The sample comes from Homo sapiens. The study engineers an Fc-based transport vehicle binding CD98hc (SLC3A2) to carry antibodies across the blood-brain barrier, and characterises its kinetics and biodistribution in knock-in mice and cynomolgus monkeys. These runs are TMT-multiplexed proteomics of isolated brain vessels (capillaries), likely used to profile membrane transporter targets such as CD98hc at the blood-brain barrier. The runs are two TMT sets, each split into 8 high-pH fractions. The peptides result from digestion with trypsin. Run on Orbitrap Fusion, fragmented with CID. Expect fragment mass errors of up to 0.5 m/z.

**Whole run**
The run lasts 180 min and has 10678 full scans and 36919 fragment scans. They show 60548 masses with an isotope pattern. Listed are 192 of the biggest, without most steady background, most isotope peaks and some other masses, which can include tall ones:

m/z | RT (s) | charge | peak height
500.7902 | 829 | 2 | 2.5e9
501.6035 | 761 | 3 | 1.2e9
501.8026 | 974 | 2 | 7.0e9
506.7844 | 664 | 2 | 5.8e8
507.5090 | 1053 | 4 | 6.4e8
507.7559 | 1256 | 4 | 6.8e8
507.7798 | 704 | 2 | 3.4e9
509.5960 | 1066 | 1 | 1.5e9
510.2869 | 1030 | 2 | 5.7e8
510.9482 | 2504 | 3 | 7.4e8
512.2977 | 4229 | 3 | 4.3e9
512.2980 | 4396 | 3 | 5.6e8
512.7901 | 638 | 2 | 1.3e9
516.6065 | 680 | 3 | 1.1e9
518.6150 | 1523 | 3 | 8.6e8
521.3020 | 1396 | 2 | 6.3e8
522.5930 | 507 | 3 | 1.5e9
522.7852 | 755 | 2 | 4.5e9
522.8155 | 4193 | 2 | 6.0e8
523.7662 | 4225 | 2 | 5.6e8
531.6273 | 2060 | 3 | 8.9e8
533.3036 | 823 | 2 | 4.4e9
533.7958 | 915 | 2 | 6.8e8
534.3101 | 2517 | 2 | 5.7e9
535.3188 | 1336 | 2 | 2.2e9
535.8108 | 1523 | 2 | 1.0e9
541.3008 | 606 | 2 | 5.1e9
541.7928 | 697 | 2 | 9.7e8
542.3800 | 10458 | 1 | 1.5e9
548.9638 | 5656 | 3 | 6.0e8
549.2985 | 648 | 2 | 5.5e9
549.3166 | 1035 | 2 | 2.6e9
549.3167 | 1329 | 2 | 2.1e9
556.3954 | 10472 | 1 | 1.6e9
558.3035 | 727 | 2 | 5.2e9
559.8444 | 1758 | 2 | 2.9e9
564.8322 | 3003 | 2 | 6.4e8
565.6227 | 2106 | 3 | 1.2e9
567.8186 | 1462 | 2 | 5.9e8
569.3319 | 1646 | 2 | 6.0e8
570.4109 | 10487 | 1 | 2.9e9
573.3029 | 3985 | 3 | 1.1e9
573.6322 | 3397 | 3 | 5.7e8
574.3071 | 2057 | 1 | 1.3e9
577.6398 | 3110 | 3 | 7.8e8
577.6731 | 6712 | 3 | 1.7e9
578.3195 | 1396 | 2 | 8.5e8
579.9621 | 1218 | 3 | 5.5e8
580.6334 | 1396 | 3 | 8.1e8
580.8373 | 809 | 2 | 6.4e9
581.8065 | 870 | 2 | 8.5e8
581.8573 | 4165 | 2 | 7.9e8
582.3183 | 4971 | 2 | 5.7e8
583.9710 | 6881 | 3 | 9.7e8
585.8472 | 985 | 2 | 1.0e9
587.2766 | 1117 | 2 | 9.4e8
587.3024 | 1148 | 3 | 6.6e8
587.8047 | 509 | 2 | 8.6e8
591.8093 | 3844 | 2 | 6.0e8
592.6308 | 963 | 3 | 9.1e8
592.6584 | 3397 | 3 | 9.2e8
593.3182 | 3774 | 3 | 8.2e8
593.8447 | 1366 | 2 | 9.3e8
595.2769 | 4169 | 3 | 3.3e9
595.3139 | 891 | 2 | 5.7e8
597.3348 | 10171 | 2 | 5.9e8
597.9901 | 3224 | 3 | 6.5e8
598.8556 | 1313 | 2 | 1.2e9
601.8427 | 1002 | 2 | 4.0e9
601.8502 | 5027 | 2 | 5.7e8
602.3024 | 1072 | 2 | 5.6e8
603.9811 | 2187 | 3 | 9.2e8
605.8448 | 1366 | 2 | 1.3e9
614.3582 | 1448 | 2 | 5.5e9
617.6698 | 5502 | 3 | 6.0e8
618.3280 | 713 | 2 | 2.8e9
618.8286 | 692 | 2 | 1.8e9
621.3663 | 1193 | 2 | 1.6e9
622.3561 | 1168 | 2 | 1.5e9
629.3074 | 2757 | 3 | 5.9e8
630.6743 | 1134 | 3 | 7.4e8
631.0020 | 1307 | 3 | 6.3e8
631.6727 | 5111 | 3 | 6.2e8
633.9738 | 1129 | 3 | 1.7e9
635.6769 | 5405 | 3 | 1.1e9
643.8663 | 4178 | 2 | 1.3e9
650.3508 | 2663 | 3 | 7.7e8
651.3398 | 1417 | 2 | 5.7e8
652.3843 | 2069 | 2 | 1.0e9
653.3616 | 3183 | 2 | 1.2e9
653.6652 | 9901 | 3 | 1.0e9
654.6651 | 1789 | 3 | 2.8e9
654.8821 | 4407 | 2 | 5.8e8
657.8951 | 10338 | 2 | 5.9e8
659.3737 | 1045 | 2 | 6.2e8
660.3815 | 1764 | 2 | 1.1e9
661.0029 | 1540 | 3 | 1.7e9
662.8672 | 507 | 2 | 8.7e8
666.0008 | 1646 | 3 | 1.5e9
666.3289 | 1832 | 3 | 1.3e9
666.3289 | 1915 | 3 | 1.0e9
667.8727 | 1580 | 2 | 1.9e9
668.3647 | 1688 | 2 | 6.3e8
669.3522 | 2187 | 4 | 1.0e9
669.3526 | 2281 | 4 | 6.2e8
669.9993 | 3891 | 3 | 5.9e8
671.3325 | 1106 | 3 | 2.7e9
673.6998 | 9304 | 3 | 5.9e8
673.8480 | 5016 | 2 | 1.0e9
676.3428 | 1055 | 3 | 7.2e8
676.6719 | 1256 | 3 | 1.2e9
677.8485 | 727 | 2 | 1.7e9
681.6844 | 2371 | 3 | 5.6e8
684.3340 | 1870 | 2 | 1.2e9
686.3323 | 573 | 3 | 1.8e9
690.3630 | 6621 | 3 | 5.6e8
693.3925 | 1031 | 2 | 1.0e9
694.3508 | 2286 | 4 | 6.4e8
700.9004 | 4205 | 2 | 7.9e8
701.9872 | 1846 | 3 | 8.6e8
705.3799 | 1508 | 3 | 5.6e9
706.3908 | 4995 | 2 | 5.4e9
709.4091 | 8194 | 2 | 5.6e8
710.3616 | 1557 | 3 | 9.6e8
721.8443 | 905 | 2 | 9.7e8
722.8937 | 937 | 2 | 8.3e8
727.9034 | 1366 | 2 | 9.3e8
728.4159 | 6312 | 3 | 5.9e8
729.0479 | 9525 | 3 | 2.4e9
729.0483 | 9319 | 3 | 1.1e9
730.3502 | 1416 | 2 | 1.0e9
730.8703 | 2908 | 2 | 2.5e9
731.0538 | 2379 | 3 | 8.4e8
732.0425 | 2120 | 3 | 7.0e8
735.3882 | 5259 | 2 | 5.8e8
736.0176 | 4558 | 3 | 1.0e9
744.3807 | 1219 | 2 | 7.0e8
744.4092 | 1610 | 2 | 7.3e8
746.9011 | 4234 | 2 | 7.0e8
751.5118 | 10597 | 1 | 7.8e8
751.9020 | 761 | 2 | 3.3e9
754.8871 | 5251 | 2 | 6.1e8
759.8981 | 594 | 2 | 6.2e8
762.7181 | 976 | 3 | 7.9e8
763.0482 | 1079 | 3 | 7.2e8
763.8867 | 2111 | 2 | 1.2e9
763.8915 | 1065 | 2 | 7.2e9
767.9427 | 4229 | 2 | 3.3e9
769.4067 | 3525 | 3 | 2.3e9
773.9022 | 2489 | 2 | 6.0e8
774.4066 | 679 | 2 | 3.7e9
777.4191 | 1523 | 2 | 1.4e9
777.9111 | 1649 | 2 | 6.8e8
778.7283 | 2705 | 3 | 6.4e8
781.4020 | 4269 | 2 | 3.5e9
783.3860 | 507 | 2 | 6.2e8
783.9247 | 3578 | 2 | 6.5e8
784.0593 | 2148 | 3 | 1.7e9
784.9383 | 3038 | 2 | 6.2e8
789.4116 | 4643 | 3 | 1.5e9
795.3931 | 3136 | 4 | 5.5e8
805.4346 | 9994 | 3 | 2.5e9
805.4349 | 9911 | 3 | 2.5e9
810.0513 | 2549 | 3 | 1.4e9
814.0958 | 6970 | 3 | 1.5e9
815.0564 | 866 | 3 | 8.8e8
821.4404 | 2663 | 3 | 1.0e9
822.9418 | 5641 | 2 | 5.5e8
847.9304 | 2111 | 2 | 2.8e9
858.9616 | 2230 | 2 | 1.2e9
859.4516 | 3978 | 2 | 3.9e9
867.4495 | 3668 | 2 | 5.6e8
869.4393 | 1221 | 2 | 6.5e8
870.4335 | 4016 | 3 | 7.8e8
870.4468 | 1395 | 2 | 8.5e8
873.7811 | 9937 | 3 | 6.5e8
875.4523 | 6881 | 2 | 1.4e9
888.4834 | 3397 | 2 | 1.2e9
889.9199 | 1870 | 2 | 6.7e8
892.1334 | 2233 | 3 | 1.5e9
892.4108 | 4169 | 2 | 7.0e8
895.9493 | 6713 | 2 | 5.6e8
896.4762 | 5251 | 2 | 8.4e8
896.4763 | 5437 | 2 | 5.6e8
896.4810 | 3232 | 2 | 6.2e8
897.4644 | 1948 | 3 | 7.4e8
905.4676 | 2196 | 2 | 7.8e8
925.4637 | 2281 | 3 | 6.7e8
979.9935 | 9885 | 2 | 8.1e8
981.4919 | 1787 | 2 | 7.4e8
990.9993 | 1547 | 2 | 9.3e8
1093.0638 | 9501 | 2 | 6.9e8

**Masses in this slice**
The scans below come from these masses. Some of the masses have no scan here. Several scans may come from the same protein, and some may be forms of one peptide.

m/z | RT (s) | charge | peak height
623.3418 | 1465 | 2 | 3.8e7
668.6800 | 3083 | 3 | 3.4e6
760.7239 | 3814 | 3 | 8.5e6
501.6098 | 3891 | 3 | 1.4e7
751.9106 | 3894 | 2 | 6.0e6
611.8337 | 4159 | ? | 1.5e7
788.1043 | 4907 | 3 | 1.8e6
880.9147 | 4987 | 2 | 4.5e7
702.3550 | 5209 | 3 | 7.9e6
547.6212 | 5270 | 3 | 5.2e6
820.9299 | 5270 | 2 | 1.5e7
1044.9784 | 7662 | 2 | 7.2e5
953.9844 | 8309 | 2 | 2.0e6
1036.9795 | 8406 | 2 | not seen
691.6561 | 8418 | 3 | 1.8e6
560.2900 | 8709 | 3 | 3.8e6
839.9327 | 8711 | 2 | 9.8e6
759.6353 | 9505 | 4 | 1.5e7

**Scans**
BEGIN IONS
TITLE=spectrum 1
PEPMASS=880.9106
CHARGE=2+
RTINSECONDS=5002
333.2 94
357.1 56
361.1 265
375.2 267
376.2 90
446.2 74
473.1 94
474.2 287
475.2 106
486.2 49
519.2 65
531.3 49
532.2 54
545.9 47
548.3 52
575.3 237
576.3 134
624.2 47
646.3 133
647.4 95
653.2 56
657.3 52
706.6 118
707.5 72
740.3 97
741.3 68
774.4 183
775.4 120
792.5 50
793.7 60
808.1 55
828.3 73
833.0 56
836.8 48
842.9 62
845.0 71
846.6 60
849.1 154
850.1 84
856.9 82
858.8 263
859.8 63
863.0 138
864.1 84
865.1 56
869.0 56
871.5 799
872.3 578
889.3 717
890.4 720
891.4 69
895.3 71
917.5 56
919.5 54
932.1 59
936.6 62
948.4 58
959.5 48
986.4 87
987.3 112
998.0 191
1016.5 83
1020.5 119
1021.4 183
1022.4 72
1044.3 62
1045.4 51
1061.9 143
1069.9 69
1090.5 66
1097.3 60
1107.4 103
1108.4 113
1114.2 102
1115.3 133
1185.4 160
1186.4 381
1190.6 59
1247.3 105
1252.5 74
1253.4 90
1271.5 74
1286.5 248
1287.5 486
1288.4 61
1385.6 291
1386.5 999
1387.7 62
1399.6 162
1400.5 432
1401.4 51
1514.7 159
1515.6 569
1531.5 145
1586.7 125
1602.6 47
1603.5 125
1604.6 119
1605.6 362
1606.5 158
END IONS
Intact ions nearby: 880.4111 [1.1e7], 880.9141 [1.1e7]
Sequence: (tmt)-MLTAQ(deam)DMSYDEAR
Chance of being right: 0.75
Next best: (tmt)-MLTAQDMSYDEAR isolated at M+1, 0.05
Fragment assignments for the first candidate: 333.2 -> a1, 357.1 -> y3-H2O, 361.1 -> b1, 375.2 -> y3, 376.2 -> y3+i, 446.2 -> a2, 473.1 -> y4-NH3, 474.2 -> b2, 475.2 -> b2+i, 575.3 -> b3, 646.3 -> b4, 653.2 -> y5, 740.3 -> y6, 890.4 -> b6, 891.4 -> b6+i, 986.4 -> y8, 1021.4 -> b7, 1022.4 -> b7+i, 1090.5 -> b8-H2O, 1097.3 -> y9-H2O, 1108.4 -> b8, 1115.3 -> y9, 1186.4 -> y10, 1253.4 -> b9-H2O, 1271.5 -> b9, 1287.5 -> y11, 1288.4 -> y11+i, 1386.5 -> b10, 1387.7 -> b10+i, 1400.5 -> y12, 1401.4 -> y12+i, 1515.6 -> b11, 1586.7 -> b12

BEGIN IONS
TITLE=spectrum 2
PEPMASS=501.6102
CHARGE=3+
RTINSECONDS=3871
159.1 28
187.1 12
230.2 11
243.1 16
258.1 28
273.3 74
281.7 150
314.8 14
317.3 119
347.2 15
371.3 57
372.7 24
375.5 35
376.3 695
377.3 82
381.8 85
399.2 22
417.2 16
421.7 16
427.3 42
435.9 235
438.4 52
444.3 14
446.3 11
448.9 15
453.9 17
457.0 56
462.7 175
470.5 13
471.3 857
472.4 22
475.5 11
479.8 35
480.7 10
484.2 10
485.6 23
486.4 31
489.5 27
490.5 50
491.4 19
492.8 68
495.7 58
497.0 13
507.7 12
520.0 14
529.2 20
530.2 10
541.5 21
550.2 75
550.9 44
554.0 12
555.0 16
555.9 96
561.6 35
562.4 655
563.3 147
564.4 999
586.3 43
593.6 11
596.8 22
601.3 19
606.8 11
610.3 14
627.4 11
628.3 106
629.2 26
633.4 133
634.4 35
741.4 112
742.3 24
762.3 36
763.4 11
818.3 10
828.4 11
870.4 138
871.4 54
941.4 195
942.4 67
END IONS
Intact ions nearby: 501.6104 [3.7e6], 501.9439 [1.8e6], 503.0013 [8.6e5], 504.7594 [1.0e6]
Sequence: RENEVLEAWK(tmt)
Chance of being right: 0.99
Fragment assignments: 159.1 -> imm(W), 258.1 -> a2, 281.7 -> y2²⁺, 317.3 -> y3²⁺, 371.3 -> b6²⁺, 376.3 -> y1, 377.3 -> y1+i, 381.8 -> y4²⁺, 435.9 -> b7²⁺, 438.4 -> y5²⁺, 471.3 -> b8²⁺, 562.4 -> y2, 563.3 -> y2+i, 564.4 -> b9²⁺, 628.3 -> b5, 629.2 -> b5+i, 633.4 -> y3, 634.4 -> y3+i, 741.4 -> b6, 742.3 -> b6+i, 762.3 -> y4, 763.4 -> y4+i, 870.4 -> b7, 871.4 -> b7+i, 941.4 -> b8, 942.4 -> b8+i

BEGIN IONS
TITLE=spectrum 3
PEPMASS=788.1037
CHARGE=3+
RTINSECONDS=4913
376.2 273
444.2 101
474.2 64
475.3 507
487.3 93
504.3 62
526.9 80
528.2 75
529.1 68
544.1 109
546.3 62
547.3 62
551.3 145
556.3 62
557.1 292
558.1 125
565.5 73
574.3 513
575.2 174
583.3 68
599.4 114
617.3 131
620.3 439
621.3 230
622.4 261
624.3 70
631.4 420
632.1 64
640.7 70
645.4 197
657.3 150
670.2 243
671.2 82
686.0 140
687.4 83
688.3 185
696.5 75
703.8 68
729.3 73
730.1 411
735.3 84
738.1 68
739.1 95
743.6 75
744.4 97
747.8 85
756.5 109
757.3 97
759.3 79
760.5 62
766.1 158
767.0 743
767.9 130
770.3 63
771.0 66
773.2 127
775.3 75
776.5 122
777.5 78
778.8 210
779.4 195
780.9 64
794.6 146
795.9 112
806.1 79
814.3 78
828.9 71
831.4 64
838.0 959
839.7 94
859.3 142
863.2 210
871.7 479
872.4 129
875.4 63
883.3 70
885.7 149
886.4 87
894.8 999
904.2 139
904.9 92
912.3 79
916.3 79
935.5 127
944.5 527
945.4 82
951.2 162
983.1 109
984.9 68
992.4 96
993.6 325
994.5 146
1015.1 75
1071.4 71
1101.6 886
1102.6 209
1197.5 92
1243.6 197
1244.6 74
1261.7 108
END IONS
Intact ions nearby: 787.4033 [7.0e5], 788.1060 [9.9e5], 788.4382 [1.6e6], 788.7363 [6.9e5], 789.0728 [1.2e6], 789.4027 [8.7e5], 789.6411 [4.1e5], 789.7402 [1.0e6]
Sequence: EGM(ox)QLISEK(tmt)PETEAVVK(tmt)
Chance of being right: 0.99
Fragment assignments: 376.2 -> y1, 475.3 -> y2, 551.3 -> y8²⁺, 574.3 -> y3, 622.4 -> b9-H2O²⁺, 631.4 -> b9²⁺, 645.4 -> y4, 688.3 -> b6, 730.1 -> y9²⁺, 744.4 -> b11²⁺, 756.5 -> y5-H2O, 775.3 -> b7, 794.6 -> y10²⁺, 828.9 -> y11-H2O²⁺, 838.0 -> y11²⁺, 859.3 -> b13²⁺, 894.8 -> y12²⁺ or b14²⁺, 935.5 -> b15-H2O²⁺, 944.5 -> b15²⁺, 951.2 -> y13²⁺, 1015.1 -> y14²⁺, 1101.6 -> y8, 1102.6 -> y8+i, 1243.6 -> b9-H2O, 1261.7 -> b9

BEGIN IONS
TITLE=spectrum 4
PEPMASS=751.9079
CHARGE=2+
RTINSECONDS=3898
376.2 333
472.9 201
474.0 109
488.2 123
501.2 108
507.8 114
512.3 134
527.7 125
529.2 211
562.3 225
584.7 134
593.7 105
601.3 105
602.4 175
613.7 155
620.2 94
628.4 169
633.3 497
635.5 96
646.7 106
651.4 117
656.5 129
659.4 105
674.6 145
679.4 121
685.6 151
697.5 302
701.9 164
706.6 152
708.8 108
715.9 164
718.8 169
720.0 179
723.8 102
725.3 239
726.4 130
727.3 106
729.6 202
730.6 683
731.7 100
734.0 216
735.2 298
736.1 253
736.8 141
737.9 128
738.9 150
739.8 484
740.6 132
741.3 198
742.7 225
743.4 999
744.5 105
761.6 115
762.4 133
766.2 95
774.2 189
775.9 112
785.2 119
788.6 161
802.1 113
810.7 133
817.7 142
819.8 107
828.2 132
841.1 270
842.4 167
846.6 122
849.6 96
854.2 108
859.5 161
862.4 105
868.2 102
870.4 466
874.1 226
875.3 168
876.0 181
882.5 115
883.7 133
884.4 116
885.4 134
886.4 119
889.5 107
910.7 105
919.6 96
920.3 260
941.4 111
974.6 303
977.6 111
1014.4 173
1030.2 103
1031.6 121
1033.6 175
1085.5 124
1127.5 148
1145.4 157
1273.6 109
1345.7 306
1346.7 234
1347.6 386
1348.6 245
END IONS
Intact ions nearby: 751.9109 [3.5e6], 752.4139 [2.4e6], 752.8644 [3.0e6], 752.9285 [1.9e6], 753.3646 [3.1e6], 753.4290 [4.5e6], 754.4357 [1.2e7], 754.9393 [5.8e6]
The same neutral mass as scan 2, in a different charge state and at about the same time. Recurring here: that scan's b6, b7, b8, y1, y2, y3 and y4.
Sequence: RENEVLEAWK(tmt)
Chance of being right: 0.99
Fragment assignments: 376.2 -> y1, 501.2 -> a4, 529.2 -> b4, 562.3 -> y2, 633.3 -> y3, 741.3 -> b6, 762.4 -> y4, 870.4 -> b7, 941.4 -> b8, 974.6 -> y6, 1085.5 -> y7-H2O, 1127.5 -> b9, 1346.7 -> y9

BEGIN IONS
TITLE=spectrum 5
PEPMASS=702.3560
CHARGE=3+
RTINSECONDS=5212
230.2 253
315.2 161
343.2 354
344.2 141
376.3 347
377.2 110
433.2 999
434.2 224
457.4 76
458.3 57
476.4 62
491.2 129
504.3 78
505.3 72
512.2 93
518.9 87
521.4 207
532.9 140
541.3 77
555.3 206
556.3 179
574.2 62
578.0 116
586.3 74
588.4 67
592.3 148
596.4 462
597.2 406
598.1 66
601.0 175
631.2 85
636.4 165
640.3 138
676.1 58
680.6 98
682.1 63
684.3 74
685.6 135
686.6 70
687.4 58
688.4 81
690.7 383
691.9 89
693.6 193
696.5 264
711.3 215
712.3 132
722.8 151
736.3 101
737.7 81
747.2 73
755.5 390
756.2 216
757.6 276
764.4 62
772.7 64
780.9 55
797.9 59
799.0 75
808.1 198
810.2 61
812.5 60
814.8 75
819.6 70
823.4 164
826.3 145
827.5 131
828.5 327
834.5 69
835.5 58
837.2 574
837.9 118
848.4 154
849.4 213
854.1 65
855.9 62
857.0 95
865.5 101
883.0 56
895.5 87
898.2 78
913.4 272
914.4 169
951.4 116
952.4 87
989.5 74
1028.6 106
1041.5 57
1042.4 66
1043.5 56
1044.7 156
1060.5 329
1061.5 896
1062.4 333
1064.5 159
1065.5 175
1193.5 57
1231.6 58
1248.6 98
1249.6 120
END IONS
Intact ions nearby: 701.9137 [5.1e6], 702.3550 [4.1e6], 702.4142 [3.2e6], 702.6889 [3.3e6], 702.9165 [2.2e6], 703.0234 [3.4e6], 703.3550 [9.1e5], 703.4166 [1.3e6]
Sequence: WLHGLESQIQSDDYGK(tmt)
Chance of being right: 0.99
Fragment assignments: 376.3 -> y1, 377.2 -> y1+i, 433.2 -> y2, 434.2 -> y2+i, 457.4 -> y6²⁺, 476.4 -> b8²⁺, 521.4 -> y7²⁺, 532.9 -> b9²⁺, 578.0 -> y8²⁺, 596.4 -> y3, 640.3 -> b11²⁺ or y15³⁺, 685.6 -> y10²⁺, 696.5 -> parent-H2O³⁺, 711.3 -> y4, 736.3 -> b6, 755.5 -> b13²⁺, 823.4 -> b7, 826.3 -> y5, 837.2 -> b14²⁺, 865.5 -> b15²⁺, 913.4 -> y6, 914.4 -> y6+i, 951.4 -> b8, 952.4 -> b8+i, 1041.5 -> y7, 1064.5 -> b9

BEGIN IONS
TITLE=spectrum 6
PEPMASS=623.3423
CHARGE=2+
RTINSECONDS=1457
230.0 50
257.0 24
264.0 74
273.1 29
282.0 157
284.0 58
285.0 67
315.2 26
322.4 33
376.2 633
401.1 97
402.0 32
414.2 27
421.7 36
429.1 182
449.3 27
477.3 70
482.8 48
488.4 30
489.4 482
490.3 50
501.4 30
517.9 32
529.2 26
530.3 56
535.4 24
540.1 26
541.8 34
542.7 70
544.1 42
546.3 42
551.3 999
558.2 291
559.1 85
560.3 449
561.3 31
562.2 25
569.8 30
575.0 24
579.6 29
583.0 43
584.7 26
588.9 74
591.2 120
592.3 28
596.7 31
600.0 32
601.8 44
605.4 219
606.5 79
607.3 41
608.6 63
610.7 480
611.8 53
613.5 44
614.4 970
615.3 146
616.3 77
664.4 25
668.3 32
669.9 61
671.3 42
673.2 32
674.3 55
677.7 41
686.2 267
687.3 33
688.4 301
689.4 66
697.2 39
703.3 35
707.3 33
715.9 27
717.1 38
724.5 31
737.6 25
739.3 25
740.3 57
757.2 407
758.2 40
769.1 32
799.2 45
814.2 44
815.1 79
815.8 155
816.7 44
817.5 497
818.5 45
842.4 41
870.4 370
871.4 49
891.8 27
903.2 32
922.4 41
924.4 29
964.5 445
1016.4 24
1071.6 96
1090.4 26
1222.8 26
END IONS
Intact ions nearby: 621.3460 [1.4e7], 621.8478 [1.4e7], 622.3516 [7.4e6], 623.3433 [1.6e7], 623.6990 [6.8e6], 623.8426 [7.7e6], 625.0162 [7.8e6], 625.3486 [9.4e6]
Sequence: SGHFEQAIK(tmt)
Chance of being right: 0.99
Fragment assignments: 264.0 -> b3-H2O, 282.0 -> b3, 376.2 -> y1, 429.1 -> b4, 489.4 -> y2, 490.3 -> y2+i, 540.1 -> b5-H2O, 551.3 -> y7²⁺, 558.2 -> b5, 559.1 -> b5+i, 560.3 -> y3, 561.3 -> y3+i, 614.4 -> parent-H2O²⁺, 668.3 -> b6-H2O, 671.3 -> y4-NH3, 686.2 -> b6, 687.3 -> b6+i, 688.4 -> y4, 689.4 -> y4+i, 739.3 -> b7-H2O, 740.3 -> b7-NH3, 757.2 -> b7, 758.2 -> b7+i, 817.5 -> y5, 818.5 -> y5+i, 842.4 -> a8, 870.4 -> b8, 871.4 -> b8+i, 964.5 -> y6

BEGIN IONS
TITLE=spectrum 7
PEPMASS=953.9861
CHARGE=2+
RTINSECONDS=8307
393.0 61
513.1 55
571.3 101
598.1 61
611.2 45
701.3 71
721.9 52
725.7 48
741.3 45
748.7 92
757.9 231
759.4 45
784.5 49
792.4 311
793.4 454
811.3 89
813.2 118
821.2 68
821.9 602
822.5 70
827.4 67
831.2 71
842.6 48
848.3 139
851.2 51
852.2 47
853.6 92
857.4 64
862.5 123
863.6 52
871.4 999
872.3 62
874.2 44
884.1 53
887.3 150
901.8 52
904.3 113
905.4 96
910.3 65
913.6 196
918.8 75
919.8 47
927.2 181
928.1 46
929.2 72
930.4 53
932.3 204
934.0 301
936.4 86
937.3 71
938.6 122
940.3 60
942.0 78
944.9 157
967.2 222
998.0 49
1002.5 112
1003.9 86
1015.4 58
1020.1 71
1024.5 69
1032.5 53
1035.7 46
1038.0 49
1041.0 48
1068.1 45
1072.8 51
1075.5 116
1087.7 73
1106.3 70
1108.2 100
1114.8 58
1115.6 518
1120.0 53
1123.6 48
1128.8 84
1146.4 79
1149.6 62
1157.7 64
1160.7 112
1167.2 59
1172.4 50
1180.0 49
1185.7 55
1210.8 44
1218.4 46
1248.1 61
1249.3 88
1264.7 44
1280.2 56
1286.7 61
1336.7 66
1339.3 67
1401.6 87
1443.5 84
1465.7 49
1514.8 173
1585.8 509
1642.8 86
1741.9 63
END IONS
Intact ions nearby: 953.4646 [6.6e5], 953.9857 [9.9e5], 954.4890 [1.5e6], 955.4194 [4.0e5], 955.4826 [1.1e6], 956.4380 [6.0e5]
Sequence: (tmt)-VIESTQDLGNDLAGVM(ox)
Chance of being right: 0.99
Fragment assignments: 393.0 -> y4, 571.3 -> b3, 741.3 -> b5-H2O, 759.4 -> b5, 792.4 -> y8, 887.3 -> y9-H2O or b6, 905.4 -> y9, 944.9 -> parent-H2O²⁺, 1002.5 -> b7, 1115.6 -> b8, 1286.7 -> b10, 1401.6 -> b11, 1514.8 -> b12, 1585.8 -> b13, 1642.8 -> b14, 1741.9 -> b15

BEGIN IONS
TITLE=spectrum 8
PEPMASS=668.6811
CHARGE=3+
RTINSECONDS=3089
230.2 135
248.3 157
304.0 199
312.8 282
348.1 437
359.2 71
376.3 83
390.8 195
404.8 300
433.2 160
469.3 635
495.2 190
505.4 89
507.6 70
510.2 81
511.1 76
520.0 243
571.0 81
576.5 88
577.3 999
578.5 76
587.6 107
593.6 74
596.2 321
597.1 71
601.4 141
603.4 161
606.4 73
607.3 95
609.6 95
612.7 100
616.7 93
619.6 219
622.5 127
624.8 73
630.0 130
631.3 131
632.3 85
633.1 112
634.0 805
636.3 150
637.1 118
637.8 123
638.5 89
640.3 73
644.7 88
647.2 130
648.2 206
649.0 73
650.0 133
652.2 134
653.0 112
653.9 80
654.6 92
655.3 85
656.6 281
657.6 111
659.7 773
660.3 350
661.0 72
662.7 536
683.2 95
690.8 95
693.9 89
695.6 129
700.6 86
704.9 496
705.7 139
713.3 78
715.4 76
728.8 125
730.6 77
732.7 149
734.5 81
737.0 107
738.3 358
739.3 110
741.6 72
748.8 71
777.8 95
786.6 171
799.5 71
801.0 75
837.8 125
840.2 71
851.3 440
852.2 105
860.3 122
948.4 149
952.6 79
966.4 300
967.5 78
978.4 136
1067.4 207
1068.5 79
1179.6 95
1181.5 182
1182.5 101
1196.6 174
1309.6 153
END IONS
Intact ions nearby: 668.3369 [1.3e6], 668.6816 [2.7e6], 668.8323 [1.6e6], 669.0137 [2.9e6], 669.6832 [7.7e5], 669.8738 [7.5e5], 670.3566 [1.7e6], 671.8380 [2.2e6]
Sequence: (tmt)-KHEAIETDIAAYEER
Chance of being right: 0.70
Next best: K(tmt)HEAIETDIAAYEER, 0.25
Fragment assignments for the first candidate: 248.3 -> b2²⁺, 312.8 -> b3²⁺, 348.1 -> b4²⁺, 404.8 -> b5²⁺, 433.2 -> y3, 469.3 -> b6²⁺, 495.2 -> b2, 520.0 -> b7²⁺, 577.3 -> b8²⁺, 596.2 -> y4, 597.1 -> y4+i, 607.3 -> b3-NH3, 624.8 -> b9-H2O²⁺, 634.0 -> b9²⁺, 655.3 -> y11²⁺, 660.3 -> b10-H2O²⁺, 662.7 -> parent-H2O³⁺, 690.8 -> y12²⁺, 704.9 -> b11²⁺, 738.3 -> y6, 739.3 -> y6+i, 786.6 -> b12²⁺, 851.3 -> y7 or b13²⁺, 966.4 -> y8, 967.5 -> y8+i, 1067.4 -> y9, 1068.5 -> y9+i, 1196.6 -> y10, 1309.6 -> y11

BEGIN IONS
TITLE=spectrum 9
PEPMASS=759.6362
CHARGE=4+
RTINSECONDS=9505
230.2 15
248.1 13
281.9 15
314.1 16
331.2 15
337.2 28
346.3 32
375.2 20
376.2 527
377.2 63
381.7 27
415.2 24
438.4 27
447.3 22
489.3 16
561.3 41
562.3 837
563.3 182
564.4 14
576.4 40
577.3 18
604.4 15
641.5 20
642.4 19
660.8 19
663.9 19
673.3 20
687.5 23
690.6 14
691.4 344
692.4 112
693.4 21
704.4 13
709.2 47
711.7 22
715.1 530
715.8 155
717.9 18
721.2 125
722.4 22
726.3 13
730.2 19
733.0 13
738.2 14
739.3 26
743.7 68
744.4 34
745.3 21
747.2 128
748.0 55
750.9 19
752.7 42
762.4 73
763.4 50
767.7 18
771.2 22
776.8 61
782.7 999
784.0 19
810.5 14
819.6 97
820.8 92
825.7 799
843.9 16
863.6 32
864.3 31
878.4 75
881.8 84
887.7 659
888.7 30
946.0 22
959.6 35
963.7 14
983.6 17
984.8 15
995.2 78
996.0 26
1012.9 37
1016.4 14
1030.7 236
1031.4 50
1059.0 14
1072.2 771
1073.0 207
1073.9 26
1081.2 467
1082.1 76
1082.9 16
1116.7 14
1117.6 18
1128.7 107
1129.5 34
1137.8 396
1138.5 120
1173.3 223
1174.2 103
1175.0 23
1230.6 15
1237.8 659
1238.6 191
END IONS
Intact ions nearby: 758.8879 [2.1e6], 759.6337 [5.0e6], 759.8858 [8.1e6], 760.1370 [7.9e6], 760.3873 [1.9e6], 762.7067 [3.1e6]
Sequence: VDTVNHLADELINSGHSDAATIAEWK(tmt)
Chance of being right: 0.99
Fragment assignments: 346.3 -> y3²⁺, 376.2 -> y1, 377.2 -> y1+i, 415.2 -> b4, 438.4 -> y5²⁺, 562.3 -> y2, 563.3 -> y2+i, 673.3 -> y3-H2O, 691.4 -> y3, 692.4 -> y3+i, 721.2 -> b21³⁺, 744.4 -> y4-H2O, 745.3 -> y4-H2O+i, 747.2 -> y19-H2O³⁺, 782.7 -> b23³⁺, 825.7 -> b24³⁺, 887.7 -> b25³⁺, 995.2 -> b19²⁺, 1030.7 -> b20²⁺, 1072.2 -> b21-H2O²⁺, 1081.2 -> b21²⁺, 1137.8 -> b22²⁺, 1173.3 -> b23²⁺, 1237.8 -> b24²⁺

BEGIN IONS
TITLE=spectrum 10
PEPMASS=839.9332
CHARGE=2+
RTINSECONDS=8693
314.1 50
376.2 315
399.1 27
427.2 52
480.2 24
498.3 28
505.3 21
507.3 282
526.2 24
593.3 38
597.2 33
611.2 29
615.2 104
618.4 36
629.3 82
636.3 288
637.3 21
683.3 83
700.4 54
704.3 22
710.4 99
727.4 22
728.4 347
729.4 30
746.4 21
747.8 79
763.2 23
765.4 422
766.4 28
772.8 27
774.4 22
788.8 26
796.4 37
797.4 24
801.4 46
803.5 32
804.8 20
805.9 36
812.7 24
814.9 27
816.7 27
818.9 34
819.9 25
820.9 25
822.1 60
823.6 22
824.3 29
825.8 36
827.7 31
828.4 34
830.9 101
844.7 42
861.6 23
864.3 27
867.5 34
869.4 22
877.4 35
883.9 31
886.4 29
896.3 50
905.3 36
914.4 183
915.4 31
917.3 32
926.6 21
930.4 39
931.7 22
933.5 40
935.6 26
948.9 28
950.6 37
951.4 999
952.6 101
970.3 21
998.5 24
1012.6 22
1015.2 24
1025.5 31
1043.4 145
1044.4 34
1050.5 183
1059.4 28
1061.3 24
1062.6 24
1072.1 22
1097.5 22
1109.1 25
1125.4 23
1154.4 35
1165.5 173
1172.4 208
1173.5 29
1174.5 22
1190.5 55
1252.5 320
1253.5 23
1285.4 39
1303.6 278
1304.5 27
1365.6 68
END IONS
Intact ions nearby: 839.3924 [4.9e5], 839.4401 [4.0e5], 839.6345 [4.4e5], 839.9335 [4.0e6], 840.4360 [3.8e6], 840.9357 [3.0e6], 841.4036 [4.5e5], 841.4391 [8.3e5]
Sequence: LAEISDVWEEMK(tmt)
Chance of being right: 0.99
Fragment assignments: 314.1 -> b3, 376.2 -> y1, 399.1 -> a4, 427.2 -> b4, 507.3 -> y2, 611.2 -> b6-H2O, 629.3 -> b6, 636.3 -> y3, 637.3 -> y3+i, 683.3 -> y9²⁺, 700.4 -> a7, 710.4 -> b7-H2O, 728.4 -> b7, 729.4 -> b7+i, 765.4 -> y4, 766.4 -> y4+i, 830.9 -> parent-H2O²⁺, 896.3 -> b8-H2O, 914.4 -> b8, 915.4 -> b8+i, 951.4 -> y5, 952.6 -> y5+i, 1025.5 -> b9-H2O, 1043.4 -> b9, 1044.4 -> b9+i, 1050.5 -> y6, 1165.5 -> y7, 1172.4 -> b10, 1173.5 -> b10+i, 1252.5 -> y8, 1253.5 -> y8+i, 1303.6 -> b11, 1304.5 -> b11+i, 1365.6 -> y9

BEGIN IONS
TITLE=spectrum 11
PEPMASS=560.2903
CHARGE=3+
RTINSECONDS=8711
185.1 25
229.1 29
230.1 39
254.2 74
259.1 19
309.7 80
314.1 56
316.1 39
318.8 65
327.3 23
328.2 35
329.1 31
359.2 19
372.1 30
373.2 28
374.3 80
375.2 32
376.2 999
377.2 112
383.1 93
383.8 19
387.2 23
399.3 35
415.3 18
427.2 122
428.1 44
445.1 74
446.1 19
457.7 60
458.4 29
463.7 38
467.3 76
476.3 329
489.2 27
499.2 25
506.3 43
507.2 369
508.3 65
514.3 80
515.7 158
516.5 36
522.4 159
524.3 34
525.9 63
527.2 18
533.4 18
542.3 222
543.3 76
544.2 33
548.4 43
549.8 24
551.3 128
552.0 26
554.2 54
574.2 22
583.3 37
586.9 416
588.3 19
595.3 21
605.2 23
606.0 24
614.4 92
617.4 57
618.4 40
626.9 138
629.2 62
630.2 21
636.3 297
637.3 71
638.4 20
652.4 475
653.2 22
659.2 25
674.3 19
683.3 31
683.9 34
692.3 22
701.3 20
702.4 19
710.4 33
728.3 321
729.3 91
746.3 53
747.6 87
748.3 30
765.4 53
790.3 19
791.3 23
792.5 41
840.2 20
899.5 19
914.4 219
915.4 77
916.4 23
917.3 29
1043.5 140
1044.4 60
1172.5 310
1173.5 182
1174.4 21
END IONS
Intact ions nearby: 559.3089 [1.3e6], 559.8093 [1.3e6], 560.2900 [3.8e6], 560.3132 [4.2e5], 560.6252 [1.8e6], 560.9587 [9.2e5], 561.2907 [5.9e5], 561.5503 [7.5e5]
The same neutral mass as scan 10, at another charge and at about the same time. The peaks in common include scan 10's b8, b9, b10, y1, y2, y3, y4 and y9²⁺.
Sequence: LAEISDVWEEMK(tmt)
Chance of being right: 0.99
Fragment assignments: 185.1 -> b2, 314.1 -> b3, 376.2 -> y1, 377.2 -> y1+i, 383.1 -> y4²⁺, 427.2 -> b4, 428.1 -> b4+i, 457.7 -> b8²⁺, 476.3 -> y5²⁺, 489.2 -> y2-H2O, 507.2 -> y2, 508.3 -> y2+i, 514.3 -> b5, 522.4 -> b9²⁺, 525.9 -> y6²⁺, 583.3 -> y7²⁺, 586.9 -> b10²⁺, 626.9 -> y8²⁺, 629.2 -> b6, 630.2 -> b6+i, 636.3 -> y3, 637.3 -> y3+i, 652.4 -> b11²⁺, 683.3 -> y9²⁺, 728.3 -> b7, 729.3 -> b7+i, 747.6 -> y10²⁺, 765.4 -> y4, 914.4 -> b8, 915.4 -> b8+i, 1043.5 -> b9, 1044.4 -> b9+i, 1172.5 -> b10, 1173.5 -> b10+i

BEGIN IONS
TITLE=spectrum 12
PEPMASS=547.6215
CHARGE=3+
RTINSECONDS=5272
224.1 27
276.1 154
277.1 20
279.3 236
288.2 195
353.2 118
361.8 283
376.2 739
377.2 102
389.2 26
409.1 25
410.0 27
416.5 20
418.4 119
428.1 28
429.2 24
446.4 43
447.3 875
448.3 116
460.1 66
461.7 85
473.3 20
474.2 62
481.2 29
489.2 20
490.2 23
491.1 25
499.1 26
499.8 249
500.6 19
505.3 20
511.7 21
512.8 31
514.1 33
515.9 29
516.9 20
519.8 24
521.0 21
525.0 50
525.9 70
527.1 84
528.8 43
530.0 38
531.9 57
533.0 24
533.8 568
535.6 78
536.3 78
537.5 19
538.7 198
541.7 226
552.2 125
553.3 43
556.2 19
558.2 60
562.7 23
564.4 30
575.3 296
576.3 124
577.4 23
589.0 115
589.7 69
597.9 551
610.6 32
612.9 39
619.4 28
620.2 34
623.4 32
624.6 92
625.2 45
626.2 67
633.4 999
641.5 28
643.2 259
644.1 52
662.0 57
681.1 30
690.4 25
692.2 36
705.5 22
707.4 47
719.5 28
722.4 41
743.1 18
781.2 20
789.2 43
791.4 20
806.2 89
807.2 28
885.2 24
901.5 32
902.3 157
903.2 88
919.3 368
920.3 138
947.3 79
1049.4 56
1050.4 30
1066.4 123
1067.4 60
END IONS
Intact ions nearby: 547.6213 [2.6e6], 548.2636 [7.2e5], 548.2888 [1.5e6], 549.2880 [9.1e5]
Sequence: LNDGNEYLFQAK(tmt)
Chance of being right: 0.99
Fragment assignments: 288.2 -> y3²⁺, 361.8 -> y4²⁺, 376.2 -> y1, 377.2 -> y1+i, 418.4 -> y5²⁺, 447.3 -> y2, 448.3 -> y2+i, 499.8 -> y6²⁺, 514.1 -> b5, 533.8 -> b9²⁺, 541.7 -> parent-H2O³⁺, 558.2 -> y3-NH3, 564.4 -> y7²⁺, 575.3 -> y3, 576.3 -> y3+i, 589.0 -> b10-H2O²⁺, 597.9 -> b10²⁺, 633.4 -> b11²⁺, 643.2 -> b6, 644.1 -> b6+i, 707.4 -> y10²⁺, 722.4 -> y4, 806.2 -> b7, 807.2 -> b7+i, 902.3 -> b8-NH3, 903.2 -> b8-NH3+i, 919.3 -> b8, 920.3 -> b8+i, 1066.4 -> b9, 1067.4 -> b9+i

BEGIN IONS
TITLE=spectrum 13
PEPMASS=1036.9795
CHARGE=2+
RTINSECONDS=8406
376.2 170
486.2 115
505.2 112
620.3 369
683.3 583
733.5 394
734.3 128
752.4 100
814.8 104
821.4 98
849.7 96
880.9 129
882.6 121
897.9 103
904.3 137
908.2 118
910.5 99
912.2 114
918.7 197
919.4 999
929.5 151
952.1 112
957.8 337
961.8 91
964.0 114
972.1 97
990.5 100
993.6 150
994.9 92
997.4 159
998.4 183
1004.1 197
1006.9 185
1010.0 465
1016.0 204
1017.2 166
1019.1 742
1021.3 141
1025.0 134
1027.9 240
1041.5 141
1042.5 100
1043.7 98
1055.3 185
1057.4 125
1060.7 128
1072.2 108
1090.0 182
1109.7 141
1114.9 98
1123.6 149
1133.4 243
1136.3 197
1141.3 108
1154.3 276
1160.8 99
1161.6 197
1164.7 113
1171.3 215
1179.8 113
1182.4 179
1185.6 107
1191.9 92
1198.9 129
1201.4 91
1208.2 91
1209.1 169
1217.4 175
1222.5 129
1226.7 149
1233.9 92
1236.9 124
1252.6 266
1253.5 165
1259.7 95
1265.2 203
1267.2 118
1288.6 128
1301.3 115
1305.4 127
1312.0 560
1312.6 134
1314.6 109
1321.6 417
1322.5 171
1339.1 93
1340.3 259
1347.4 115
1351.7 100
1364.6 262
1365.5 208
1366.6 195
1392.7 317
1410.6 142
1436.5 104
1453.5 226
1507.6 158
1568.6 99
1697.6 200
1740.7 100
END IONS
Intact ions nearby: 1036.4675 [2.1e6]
Sequence: MFSEADAC(cam)ELWIDEK(tmt)
Chance of being right: 0.99
Fragment assignments: 376.2 -> y1, 505.2 -> y2, 620.3 -> y3, 733.5 -> y4, 752.4 -> b7, 897.9 -> y13²⁺, 912.2 -> b8, 919.4 -> y5, 1027.9 -> parent-H2O²⁺, 1136.3 -> b10-H2O, 1154.3 -> b10, 1161.6 -> y7, 1321.6 -> y8, 1340.3 -> b11, 1392.7 -> y9, 1453.5 -> b12, 1507.6 -> y10, 1568.6 -> b13, 1697.6 -> b14

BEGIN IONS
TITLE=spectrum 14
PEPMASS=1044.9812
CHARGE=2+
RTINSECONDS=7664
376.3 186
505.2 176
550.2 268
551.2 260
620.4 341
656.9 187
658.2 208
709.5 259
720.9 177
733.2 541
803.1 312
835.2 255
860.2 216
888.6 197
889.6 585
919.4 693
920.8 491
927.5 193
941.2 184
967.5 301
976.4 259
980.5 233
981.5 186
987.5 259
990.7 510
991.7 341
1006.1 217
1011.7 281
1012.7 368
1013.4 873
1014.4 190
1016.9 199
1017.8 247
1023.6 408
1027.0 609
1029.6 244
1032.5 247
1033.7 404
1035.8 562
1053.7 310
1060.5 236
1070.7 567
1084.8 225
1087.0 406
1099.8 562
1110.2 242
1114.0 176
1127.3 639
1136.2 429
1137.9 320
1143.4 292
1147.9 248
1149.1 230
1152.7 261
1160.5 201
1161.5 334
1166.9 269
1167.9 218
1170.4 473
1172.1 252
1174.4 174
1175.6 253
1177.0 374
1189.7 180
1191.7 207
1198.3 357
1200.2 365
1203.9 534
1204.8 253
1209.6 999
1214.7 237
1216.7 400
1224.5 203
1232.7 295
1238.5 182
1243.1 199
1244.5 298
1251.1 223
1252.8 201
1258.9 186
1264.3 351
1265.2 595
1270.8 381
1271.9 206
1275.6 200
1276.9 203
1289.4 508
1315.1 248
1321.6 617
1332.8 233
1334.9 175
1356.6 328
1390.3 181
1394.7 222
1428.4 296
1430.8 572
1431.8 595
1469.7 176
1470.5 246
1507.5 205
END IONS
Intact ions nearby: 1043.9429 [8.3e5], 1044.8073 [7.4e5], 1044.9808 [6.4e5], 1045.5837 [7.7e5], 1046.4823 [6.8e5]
Relative to scan 13, this peptide measures about 16.00 Da heavier. The peaks in common include that scan's y1, y2, y3, y4, y5, y7, y8 and y10. Shifted by that mass: that scan's b10 to 1170.4, b11 to 1356.6, b12 to 1469.7.
Sequence: M(ox)FSEADAC(cam)ELWIDEK(tmt)
Chance of being right: 0.90
Fragment assignments: 376.3 -> y1, 505.2 -> y2, 620.4 -> y3, 733.2 -> y4, 919.4 -> y5, 1032.5 -> y6, 1035.8 -> parent-H2O²⁺, 1161.5 -> y7, 1170.4 -> b10, 1321.6 -> y8, 1356.6 -> b11, 1469.7 -> b12, 1507.5 -> y10

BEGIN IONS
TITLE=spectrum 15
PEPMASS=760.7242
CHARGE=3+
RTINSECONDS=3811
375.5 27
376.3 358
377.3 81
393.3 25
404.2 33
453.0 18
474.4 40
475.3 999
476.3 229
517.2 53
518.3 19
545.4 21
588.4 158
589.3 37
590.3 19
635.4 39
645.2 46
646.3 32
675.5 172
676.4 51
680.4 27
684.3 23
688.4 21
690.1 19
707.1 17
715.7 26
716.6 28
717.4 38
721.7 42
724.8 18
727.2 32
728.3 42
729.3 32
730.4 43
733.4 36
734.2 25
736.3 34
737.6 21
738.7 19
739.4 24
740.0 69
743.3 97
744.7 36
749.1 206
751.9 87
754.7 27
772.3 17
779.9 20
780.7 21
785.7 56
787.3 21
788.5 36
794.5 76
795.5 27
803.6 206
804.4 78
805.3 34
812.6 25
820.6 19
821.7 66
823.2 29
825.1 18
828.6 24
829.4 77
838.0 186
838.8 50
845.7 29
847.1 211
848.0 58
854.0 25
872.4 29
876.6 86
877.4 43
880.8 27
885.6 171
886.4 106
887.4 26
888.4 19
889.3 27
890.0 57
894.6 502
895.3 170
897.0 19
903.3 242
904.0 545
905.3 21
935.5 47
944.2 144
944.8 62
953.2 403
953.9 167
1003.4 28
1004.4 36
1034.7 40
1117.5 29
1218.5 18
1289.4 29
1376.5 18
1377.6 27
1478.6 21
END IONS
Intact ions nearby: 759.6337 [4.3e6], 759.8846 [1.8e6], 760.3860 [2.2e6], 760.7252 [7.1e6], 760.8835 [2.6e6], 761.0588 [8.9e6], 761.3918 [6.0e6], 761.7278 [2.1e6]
Sequence: IVSSSDVGHDEYSTQSLVK(tmt)
Chance of being right: 0.99
Fragment assignments: 376.3 -> y1, 377.3 -> y1+i, 474.4 -> b5, 475.3 -> y2, 476.3 -> y2+i, 588.4 -> y3, 675.5 -> y4, 676.4 -> y4+i, 688.4 -> b7, 739.4 -> b14²⁺, 803.6 -> b15²⁺ or y5, 838.0 -> b16-H2O²⁺ or y13-NH3²⁺, 847.1 -> b16²⁺, 894.6 -> b17-H2O²⁺, 903.3 -> b17²⁺, 904.0 -> y14²⁺, 944.2 -> b18-H2O²⁺, 953.2 -> b18²⁺, 1034.7 -> y17²⁺

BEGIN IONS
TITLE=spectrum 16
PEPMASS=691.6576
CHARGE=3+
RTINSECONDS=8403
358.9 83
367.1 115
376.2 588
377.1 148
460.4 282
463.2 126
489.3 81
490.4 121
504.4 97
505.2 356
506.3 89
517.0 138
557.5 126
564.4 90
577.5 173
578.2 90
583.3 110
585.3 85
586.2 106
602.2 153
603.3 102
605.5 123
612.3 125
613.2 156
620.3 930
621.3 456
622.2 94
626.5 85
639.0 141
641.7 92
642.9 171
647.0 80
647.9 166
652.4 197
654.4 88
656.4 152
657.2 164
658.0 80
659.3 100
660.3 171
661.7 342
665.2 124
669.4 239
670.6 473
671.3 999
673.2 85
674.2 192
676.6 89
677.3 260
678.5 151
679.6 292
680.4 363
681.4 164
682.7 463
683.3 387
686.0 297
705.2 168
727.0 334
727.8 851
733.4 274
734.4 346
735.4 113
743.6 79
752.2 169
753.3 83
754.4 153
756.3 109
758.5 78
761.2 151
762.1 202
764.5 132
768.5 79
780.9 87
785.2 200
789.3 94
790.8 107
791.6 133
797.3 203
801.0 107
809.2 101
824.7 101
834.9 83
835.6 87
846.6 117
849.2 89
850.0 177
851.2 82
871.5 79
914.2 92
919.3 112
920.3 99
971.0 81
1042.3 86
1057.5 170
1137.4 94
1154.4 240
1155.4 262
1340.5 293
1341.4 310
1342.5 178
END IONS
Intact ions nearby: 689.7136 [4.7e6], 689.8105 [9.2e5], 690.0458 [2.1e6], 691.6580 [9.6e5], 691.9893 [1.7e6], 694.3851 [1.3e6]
The same neutral mass as scan 13, at another charge and at about the same time. Recurring here: scan 13's b7, b10, b11, y1, y2, y3 and y4.
Sequence: MFSEADAC(cam)ELWIDEK(tmt)
Chance of being right: 0.99
Fragment assignments: 376.2 -> y1, 377.1 -> y1+i, 505.2 -> y2, 506.3 -> y2+i, 620.3 -> y3, 621.3 -> y3+i, 661.7 -> y8²⁺ or b11-H2O²⁺, 670.6 -> b11²⁺, 727.0 -> b12²⁺, 733.4 -> y4, 752.2 -> b7, 753.3 -> b7+i, 754.4 -> y10²⁺, 1154.4 -> b10, 1340.5 -> b11

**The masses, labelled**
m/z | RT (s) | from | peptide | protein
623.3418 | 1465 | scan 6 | SGHFEQAIK(tmt) | SPTBN1
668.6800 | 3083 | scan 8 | (tmt)-KHEAIETDIAAYEER (site uncertain) | SPTBN1
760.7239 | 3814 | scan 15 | IVSSSDVGHDEYSTQSLVK(tmt) | SPTBN1
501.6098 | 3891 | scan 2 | RENEVLEAWK(tmt) | SPTBN1
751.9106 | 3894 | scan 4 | RENEVLEAWK(tmt) | SPTBN1
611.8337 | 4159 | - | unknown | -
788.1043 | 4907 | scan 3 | EGM(ox)QLISEK(tmt)PETEAVVK(tmt) | SPTBN1
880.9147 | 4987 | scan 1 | (tmt)-MLTAQ(deam)DMSYDEAR (uncertain) | SPTBN1
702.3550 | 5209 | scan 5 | WLHGLESQIQSDDYGK(tmt) | SPTBN1
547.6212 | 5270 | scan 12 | LNDGNEYLFQAK(tmt) | SPTBN1
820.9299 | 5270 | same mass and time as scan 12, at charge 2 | LNDGNEYLFQAK(tmt) | SPTBN1
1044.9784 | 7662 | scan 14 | M(ox)FSEADAC(cam)ELWIDEK(tmt) | SPTBN1
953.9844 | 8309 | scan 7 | (tmt)-VIESTQDLGNDLAGVM(ox) | SPTBN1
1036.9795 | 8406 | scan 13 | MFSEADAC(cam)ELWIDEK(tmt) | SPTBN1
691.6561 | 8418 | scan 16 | MFSEADAC(cam)ELWIDEK(tmt) | SPTBN1
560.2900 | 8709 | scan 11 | LAEISDVWEEMK(tmt) | SPTBN1
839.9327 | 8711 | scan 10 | LAEISDVWEEMK(tmt) | SPTBN1
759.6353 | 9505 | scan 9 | VDTVNHLADELINSGHSDAATIAEWK(tmt) | SPTBN1

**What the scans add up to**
- Scans 1, 2, 3, 4, 5, 6, 7, 8, 9, 10, 11, 12, 13, 14, 15 and 16: 12 peptides of Spectrin beta chain, non-erythrocytic 1 (SPTBN1, Q01082). These scans cover residues 463-477, 691-699, 766-784, 854-868, 977-992, 1037-1048, 1295-1307, 1336-1352, 1395-1410, 1755-1780, 1885-1894 and 2279-2290 of its 2364 residues.